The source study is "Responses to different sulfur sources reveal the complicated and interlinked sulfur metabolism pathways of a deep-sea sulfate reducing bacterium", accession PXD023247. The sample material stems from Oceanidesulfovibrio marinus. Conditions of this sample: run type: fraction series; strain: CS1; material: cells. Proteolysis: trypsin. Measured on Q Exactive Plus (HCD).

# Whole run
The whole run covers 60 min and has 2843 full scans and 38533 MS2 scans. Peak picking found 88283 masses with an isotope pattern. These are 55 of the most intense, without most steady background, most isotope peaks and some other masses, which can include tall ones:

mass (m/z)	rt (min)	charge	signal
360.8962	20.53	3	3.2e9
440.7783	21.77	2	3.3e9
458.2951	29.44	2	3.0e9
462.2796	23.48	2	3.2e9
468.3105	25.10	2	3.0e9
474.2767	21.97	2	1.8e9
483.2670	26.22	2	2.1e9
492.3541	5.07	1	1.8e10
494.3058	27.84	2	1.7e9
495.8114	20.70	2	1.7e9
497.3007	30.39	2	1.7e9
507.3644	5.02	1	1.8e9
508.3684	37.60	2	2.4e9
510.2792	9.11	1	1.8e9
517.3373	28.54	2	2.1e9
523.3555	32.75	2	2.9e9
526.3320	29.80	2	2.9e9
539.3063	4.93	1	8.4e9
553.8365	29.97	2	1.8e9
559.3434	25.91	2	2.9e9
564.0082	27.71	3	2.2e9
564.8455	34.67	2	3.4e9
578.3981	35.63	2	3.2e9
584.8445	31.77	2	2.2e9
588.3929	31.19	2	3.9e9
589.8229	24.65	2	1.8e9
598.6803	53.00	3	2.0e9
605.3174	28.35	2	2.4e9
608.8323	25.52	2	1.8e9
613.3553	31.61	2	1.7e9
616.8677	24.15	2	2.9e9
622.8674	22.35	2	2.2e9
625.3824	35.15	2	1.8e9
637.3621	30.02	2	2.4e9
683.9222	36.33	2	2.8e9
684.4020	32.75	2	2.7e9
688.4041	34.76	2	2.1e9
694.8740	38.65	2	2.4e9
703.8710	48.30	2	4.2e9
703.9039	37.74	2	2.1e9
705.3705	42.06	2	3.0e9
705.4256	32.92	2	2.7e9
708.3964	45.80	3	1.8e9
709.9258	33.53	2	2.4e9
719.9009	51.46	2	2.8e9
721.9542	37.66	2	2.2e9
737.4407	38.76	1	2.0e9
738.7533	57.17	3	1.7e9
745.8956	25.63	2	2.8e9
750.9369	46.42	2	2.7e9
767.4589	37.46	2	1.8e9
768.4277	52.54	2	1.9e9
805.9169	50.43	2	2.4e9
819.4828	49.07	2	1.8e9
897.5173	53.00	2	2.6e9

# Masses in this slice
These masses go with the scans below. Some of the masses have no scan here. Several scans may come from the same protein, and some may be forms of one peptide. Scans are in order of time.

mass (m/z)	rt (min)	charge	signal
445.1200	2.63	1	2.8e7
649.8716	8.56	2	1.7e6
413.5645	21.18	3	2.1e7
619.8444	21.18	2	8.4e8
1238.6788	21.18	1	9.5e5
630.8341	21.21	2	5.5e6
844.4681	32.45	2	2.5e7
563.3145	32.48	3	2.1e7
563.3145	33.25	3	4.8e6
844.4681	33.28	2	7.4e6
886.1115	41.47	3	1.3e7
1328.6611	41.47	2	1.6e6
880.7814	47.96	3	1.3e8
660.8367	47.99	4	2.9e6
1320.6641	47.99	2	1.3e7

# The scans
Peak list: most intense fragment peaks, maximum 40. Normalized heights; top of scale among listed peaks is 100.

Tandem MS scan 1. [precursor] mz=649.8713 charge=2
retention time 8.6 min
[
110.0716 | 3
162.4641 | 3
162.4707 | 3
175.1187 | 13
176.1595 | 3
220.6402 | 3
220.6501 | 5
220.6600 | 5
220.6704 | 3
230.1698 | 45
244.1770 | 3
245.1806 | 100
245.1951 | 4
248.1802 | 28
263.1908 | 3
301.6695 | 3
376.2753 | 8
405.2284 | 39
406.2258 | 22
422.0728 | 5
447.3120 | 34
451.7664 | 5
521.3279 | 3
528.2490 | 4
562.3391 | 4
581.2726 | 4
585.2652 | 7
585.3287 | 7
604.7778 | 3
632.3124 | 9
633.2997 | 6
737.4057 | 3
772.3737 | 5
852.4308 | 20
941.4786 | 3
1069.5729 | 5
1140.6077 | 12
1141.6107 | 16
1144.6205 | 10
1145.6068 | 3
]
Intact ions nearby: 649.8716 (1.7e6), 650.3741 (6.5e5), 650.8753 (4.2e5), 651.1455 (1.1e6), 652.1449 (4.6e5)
Likeliest peptide: K[TMT6plex]YSEDAK[TMT6plex] (favoured)
Source protein: Ribosome-recycling factor (frr, A0A6P1ZM55), if the peptide is right
Matched peaks: whole tag at 230.1698; y2 at 447.3120; b5 at 852.4308; y1 at 376.2753; y3 at 562.3391; b2 at 521.3279; b4 at 737.4057; y6 at 941.4786

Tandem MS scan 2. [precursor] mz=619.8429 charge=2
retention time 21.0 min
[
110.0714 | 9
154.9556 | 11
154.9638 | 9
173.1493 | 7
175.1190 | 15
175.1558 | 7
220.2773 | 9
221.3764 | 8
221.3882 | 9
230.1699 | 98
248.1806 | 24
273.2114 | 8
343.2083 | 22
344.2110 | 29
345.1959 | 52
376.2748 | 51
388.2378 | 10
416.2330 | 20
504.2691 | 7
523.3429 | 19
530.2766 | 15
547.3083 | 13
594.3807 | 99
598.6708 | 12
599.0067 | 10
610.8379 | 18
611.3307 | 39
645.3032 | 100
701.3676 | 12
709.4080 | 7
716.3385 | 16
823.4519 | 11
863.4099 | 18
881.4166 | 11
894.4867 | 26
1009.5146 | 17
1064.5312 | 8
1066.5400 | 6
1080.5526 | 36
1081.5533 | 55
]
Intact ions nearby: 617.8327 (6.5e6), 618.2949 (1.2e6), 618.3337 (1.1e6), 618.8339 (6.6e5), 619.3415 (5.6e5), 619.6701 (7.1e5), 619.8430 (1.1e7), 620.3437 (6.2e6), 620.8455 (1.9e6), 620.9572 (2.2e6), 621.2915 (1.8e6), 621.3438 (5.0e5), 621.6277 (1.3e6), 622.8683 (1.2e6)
Likeliest peptide: [TMT6plex]-DANDAFK[TMT6plex] (secure)
Source protein: Ribosome-recycling factor (frr, A0A6P1ZM55)
Matched peaks: b4 at 645.3032; y3 at 594.3807; whole tag at 230.1699; b1 at 345.1959; y1 at 376.2748; precursor-NH3^2+ at 611.3307; y6 at 894.4867; b2 at 416.2330; y2 at 523.3429; precursor-H2O^2+ at 610.8379; b6 at 863.4099; b5 at 716.3385; b3 at 530.2766; y5 at 823.4519; a2 at 388.2378; y4 at 709.4080

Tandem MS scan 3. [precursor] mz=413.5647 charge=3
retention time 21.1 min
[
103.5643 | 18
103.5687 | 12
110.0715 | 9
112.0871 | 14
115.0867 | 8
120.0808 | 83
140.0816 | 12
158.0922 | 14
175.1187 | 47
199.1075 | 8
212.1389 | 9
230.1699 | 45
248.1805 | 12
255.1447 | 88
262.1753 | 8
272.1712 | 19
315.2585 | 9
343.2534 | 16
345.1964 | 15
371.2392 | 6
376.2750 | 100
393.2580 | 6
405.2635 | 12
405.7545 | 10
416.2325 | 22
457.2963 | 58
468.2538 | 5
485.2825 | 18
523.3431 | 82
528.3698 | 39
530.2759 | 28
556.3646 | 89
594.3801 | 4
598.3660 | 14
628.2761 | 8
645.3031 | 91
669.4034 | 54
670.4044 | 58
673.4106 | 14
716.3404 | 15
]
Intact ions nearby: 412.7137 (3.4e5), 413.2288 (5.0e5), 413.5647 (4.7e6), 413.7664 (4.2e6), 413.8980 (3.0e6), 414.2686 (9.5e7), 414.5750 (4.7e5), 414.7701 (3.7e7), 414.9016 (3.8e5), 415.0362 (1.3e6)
Same neutral mass as scan 2, in a different charge state and at about the same time. Recurring here: that scan's b1, b2, b3, b4, b5, y1, y2 and y3.
Likeliest peptide: [TMT6plex]-DANDAFK[TMT6plex] (secure)
Source protein: Ribosome-recycling factor (frr, A0A6P1ZM55)
Matched peaks: y1 at 376.2750; b4 at 645.3031; F immonium at 120.0808; y2 at 523.3431; whole tag at 230.1699; b3 at 530.2759; b2 at 416.2325; b1 at 345.1964; b5 at 716.3404; y2^2+ at 262.1753; b4-NH3 at 628.2761; y3 at 594.3801

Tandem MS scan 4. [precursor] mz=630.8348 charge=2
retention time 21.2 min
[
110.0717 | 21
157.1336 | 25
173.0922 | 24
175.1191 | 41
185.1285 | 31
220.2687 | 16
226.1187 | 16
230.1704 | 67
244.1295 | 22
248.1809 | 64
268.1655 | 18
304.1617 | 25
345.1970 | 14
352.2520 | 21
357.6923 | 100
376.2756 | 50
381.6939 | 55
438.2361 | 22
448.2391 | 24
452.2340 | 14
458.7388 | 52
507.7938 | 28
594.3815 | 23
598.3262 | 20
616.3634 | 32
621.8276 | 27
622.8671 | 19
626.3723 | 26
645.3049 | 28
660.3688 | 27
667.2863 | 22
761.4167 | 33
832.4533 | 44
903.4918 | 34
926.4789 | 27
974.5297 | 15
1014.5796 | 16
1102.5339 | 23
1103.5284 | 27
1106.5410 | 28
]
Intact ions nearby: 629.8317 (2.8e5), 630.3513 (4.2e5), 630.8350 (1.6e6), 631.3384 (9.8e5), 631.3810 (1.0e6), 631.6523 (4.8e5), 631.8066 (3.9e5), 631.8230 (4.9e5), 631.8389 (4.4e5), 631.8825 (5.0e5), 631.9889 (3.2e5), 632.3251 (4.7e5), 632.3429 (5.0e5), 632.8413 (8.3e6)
Likeliest peptide: unassigned

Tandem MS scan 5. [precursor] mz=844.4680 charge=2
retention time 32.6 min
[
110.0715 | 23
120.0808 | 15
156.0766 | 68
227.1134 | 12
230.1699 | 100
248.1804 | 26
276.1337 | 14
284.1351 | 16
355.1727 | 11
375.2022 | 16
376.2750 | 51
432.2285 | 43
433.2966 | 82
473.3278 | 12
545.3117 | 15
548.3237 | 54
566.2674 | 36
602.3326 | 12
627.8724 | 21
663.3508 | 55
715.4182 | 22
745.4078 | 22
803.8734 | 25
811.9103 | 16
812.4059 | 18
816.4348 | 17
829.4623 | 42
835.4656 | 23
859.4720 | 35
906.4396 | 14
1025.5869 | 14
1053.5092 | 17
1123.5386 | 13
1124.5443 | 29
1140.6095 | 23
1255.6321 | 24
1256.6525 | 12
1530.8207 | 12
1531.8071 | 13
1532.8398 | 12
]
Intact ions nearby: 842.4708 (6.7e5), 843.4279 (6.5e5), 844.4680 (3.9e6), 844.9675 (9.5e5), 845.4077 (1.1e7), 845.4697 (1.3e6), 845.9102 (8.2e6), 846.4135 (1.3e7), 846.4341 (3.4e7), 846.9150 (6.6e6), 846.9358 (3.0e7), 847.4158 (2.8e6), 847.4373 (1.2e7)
Likeliest peptide: [TMT6plex]-SDLGLNPVN[Deamidated]DGK[TMT6plex] (secure)
Source protein: Ribosome-recycling factor (frr, A0A6P1ZM55)
Matched peaks: whole tag at 230.1699; y2 at 433.2966; y4 at 663.3508; y3 at 548.3237; y1 at 376.2750; b2 at 432.2285; b6 at 829.4623; y6 at 859.4720; b10 at 1255.6321; precursor-H2O^2+ at 835.4656; b9 at 1140.6095; b5 at 715.4182; b3 at 545.3117; b8 at 1025.5869; b4 at 602.3326

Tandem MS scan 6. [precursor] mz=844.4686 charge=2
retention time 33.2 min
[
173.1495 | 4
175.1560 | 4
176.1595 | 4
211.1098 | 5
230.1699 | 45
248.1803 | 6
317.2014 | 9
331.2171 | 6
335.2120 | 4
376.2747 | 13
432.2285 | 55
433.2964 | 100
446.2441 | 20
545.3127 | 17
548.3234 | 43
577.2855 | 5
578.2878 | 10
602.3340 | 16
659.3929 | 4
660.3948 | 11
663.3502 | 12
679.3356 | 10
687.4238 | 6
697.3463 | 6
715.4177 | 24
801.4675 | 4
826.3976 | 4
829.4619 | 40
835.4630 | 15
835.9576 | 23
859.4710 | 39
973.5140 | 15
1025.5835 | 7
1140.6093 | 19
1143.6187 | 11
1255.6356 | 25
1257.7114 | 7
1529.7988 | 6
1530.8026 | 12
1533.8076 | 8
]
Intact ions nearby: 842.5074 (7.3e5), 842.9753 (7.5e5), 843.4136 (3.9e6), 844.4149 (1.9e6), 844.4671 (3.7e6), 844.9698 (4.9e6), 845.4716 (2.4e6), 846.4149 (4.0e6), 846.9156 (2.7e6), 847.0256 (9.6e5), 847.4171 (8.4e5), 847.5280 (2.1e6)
Same precursor as scan 5. Shared peaks include scan 5's b8, b9, b10, y1, y2, y3, y4 and y6.
Likeliest peptide: [TMT6plex]-SDLGLNPVN[Deamidated]DGK[TMT6plex] (secure)
Source protein: Ribosome-recycling factor (frr, A0A6P1ZM55)
Matched peaks: y2 at 433.2964; b2 at 432.2285; whole tag at 230.1699; y3 at 548.3234; b6 at 829.4619; y6 at 859.4710; b10 at 1255.6356; b5 at 715.4177; precursor-NH3^2+ at 835.9576; b9 at 1140.6093; b3 at 545.3127; b4 at 602.3340; precursor-H2O^2+ at 835.4630; y7 at 973.5140; y1 at 376.2747; y4 at 663.3502; y9 at 1143.6187; b1 at 317.2014; b8 at 1025.5835; a5 at 687.4238; a6 at 801.4675

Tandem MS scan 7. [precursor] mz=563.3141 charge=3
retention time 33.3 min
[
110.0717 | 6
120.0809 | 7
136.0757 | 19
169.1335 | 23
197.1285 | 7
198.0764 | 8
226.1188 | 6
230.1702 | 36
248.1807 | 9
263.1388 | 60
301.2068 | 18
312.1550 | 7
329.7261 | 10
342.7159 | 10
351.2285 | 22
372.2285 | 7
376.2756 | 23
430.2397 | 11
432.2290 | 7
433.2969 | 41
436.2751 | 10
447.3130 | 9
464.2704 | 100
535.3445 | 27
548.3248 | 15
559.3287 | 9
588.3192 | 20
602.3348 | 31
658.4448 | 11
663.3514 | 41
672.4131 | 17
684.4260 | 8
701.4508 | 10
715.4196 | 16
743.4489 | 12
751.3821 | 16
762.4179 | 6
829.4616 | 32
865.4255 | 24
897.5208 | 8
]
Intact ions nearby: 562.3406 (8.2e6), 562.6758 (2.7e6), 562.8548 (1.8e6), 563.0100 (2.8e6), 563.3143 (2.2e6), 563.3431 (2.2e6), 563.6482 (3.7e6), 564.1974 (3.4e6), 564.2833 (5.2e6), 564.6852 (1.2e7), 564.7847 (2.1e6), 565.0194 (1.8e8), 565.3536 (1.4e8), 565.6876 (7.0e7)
Same neutral mass as scan 5, at another charge. Shared peaks include scan 5's b2, b4, b5, b6, y1, y2, y3 and y4.
Likeliest peptide: [TMT6plex]-SDLGLNPVN[Deamidated]DGK[TMT6plex] (secure)
Source protein: Ribosome-recycling factor (frr, A0A6P1ZM55)
Matched peaks: y4 at 663.3514; y2 at 433.2969; whole tag at 230.1702; b6 at 829.4616; b4 at 602.3348; y1 at 376.2756; b5 at 715.4196; y3 at 548.3248; y6^2+ at 430.2397; b2 at 432.2290; internal-PVN[Deamidated] at 312.1550; y5 at 762.4179

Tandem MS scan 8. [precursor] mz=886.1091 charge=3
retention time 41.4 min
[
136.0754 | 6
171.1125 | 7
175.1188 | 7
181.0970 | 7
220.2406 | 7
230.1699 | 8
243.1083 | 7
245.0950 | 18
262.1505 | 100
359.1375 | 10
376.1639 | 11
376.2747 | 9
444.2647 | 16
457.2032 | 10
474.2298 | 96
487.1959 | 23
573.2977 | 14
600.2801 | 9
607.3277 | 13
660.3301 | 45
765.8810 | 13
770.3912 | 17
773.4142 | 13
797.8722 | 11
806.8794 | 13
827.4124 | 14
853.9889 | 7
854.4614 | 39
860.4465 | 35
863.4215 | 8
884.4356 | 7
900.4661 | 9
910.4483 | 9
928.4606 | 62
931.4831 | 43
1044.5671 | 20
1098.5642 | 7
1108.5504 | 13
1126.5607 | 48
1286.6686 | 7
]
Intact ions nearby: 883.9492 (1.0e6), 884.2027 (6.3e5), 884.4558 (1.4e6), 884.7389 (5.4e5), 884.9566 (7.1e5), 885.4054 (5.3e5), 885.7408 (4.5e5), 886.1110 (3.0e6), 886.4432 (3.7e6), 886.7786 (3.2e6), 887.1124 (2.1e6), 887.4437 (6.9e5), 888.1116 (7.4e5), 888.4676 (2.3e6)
Likeliest peptide: [TMT6plex]-VDYYGTPTPM[Oxidation]NQLASISVPDSR (secure)
Source protein: Ribosome-recycling factor (frr, A0A6P1ZM55)
Matched peaks: y2 at 262.1505; y4 at 474.2298; b6 at 928.4606; b8 at 1126.5607; y6 at 660.3301; y9 at 931.4831; y8 at 860.4465; internal-PM[Oxidation]NQ at 487.1959; y10 at 1044.5671; internal-PM[Oxidation] at 245.0950; b4 at 770.3912; b2 at 444.2647; b5 at 827.4124; y5 at 573.2977; b8-H2O at 1108.5504; y14^2+ at 765.8810; y7 at 773.4142; b3 at 607.3277; y4-NH3 at 457.2032; internal-PM[Oxidation]N at 359.1375; a6 at 900.4661; b6-H2O at 910.4483; internal-PM[Oxidation]NQL at 600.2801; whole tag at 230.1699; y1 at 175.1188; a8 at 1098.5642; internal-NQ at 243.1083; y12 at 1286.6686; Y immonium at 136.0754

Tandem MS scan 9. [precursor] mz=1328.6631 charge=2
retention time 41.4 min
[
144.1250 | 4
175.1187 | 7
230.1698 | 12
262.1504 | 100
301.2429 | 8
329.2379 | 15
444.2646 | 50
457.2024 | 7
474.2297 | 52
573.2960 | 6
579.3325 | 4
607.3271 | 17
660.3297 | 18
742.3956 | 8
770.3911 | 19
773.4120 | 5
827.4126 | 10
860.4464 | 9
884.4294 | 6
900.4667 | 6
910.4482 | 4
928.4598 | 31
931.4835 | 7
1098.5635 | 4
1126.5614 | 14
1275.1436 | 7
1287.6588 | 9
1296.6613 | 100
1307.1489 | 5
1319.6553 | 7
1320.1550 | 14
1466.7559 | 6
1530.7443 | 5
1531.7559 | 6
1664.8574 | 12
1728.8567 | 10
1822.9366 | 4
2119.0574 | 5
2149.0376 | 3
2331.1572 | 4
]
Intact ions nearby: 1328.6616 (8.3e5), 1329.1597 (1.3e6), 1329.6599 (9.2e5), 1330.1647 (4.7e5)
The same neutral mass as scan 8, at another charge and at about the same time. Recurring here: that scan's y1, y2, y4, y5, y6, y7, y8 and y9.
Likeliest peptide: [TMT6plex]-VDYYGTPTPM[Oxidation]NQLASISVPDSR (secure)
Source protein: Ribosome-recycling factor (frr, A0A6P1ZM55)
Matched peaks: precursor-CH4SO^2+ at 1296.6613; y2 at 262.1504; y4 at 474.2297; b2 at 444.2646; b6 at 928.4598; b4 at 770.3911; y6 at 660.3297; b3 at 607.3271; b1 at 329.2379; precursor-NH3^2+ at 1320.1550; b8 at 1126.5614; whole tag at 230.1698; y16-CH4SO at 1664.8574; b5 at 827.4126; y16 at 1728.8567; y8 at 860.4464; a4 at 742.3956; a1 at 301.2429; precursor-H2O^2+ at 1319.6553; y4-NH3 at 457.2024; y1 at 175.1187; y9 at 931.4835; y14-CH4SO at 1466.7559; a6 at 900.4667; y5 at 573.2960; y14 isotope at 1531.7559; y14 at 1530.7443; y7 at 773.4120; a3 at 579.3325; a8 at 1098.5635; b6-H2O at 910.4482; y18-CH4SO at 1822.9366; b20-CH4SO at 2331.1572

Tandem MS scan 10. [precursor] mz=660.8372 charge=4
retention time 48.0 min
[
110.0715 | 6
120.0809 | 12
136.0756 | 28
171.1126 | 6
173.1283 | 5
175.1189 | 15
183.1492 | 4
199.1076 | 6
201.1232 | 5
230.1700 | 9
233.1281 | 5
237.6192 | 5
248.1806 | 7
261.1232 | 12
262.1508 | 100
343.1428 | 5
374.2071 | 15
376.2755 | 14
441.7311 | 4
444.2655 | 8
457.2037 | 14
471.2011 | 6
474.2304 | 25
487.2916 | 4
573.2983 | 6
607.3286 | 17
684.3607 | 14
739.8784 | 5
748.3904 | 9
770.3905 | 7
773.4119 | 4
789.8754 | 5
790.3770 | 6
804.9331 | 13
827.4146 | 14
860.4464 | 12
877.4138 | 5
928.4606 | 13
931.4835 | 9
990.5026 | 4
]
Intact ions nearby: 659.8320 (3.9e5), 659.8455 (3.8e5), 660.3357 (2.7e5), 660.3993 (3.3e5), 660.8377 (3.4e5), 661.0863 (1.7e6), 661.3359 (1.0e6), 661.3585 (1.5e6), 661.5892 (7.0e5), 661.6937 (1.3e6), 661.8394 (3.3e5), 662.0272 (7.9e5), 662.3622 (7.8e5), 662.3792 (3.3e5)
Against scan 8, this peptide measures about 15.99 Da lighter. Shared peaks include scan 8's b6, y1, y2, y4, y5, y7, y8 and y9.
Likeliest peptide: [TMT6plex]-VDYYGTPTPMNQLASISVPDSR (secure)
Source protein: Ribosome-recycling factor (frr, A0A6P1ZM55)
Matched peaks: y2 at 262.1508; Y immonium at 136.0756; y4 at 474.2304; b3 at 607.3286; y1 at 175.1189; b5 at 827.4146; y4-NH3 at 457.2037; b6 at 928.4606; y8 at 860.4464; whole tag at 230.1700; y9 at 931.4835; b2 at 444.2655; b4 at 770.3905; y5 at 573.2983; internal-PMNQ at 471.2011; internal-TP-CO at 171.1126; internal-TP at 199.1076; y4^2+ at 237.6192; internal-PMN at 343.1428; internal-SI at 201.1232; internal-SI-CO at 173.1283; y7 at 773.4119

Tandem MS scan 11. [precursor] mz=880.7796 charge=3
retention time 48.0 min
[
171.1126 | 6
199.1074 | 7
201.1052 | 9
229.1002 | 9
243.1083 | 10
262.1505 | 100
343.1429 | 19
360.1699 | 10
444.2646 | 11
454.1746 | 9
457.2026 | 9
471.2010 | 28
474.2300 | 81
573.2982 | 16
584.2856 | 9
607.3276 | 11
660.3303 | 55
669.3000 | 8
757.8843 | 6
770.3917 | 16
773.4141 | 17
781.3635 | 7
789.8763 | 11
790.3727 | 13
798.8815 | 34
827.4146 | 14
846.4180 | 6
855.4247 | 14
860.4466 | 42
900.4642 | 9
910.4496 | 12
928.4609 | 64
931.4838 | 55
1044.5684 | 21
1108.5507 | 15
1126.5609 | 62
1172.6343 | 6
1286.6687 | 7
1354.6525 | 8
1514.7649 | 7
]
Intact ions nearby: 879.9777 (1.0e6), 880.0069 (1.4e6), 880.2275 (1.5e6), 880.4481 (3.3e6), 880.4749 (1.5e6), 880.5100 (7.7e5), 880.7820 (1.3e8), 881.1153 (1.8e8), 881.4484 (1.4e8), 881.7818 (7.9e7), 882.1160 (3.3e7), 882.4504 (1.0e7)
The same neutral mass as scan 10, at another charge and at about the same time. Shared peaks include scan 10's b5, b6, y2, y4, y5, y7, y8 and y9.
Likeliest peptide: [TMT6plex]-VDYYGTPTPMNQLASISVPDSR (secure)
Source protein: Ribosome-recycling factor (frr, A0A6P1ZM55)
Matched peaks: y2 at 262.1505; y4 at 474.2300; b6 at 928.4609; b8 at 1126.5609; y9 at 931.4838; y6 at 660.3303; y8 at 860.4466; internal-PMNQ at 471.2010; y10 at 1044.5684; internal-PMN at 343.1429; y7 at 773.4141; b4 at 770.3917; y5 at 573.2982; b8-H2O at 1108.5507; b5 at 827.4146; b6-H2O at 910.4496; b3 at 607.3276; b2 at 444.2646; internal-NQ at 243.1083; y4-NH3 at 457.2026; internal-PM at 229.1002; internal-PM-CO at 201.1052; internal-PMNQL at 584.2856; a6 at 900.4642; b10 at 1354.6525; internal-PTPMNQ at 669.3000; internal-TP at 199.1074; y14 at 1514.7649; y12 at 1286.6687; y11 at 1172.6343; internal-TP-CO at 171.1126; y14^2+ at 757.8843

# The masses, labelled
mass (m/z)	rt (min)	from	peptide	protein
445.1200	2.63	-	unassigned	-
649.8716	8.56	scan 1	K[TMT6plex]YSEDAK[TMT6plex] (uncertain)	frr, if the peptide is right
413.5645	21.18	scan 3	[TMT6plex]-DANDAFK[TMT6plex]	frr
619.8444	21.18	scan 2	[TMT6plex]-DANDAFK[TMT6plex]	frr
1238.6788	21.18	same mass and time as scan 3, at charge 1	[TMT6plex]-DANDAFK[TMT6plex]	frr
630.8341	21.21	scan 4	unassigned	-
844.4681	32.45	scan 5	[TMT6plex]-SDLGLNPVN[Deamidated]DGK[TMT6plex]	frr
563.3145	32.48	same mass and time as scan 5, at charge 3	[TMT6plex]-SDLGLNPVN[Deamidated]DGK[TMT6plex]	frr
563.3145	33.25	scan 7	[TMT6plex]-SDLGLNPVN[Deamidated]DGK[TMT6plex]	frr
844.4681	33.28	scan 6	[TMT6plex]-SDLGLNPVN[Deamidated]DGK[TMT6plex]	frr
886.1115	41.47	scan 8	[TMT6plex]-VDYYGTPTPM[Oxidation]NQLASISVPDSR	frr
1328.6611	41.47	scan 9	[TMT6plex]-VDYYGTPTPM[Oxidation]NQLASISVPDSR	frr
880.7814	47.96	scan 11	[TMT6plex]-VDYYGTPTPMNQLASISVPDSR	frr
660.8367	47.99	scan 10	[TMT6plex]-VDYYGTPTPMNQLASISVPDSR	frr
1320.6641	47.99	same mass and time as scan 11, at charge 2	[TMT6plex]-VDYYGTPTPMNQLASISVPDSR	frr

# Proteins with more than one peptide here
- Scans 2, 3, 5, 6, 7, 8, 9, 10 and 11: 3 peptides of Ribosome-recycling factor (frr, A0A6P1ZM55). These scans cover residues 41-62, 84-95 and 133-139 of its 184 residues. Scan 1 may belong here too.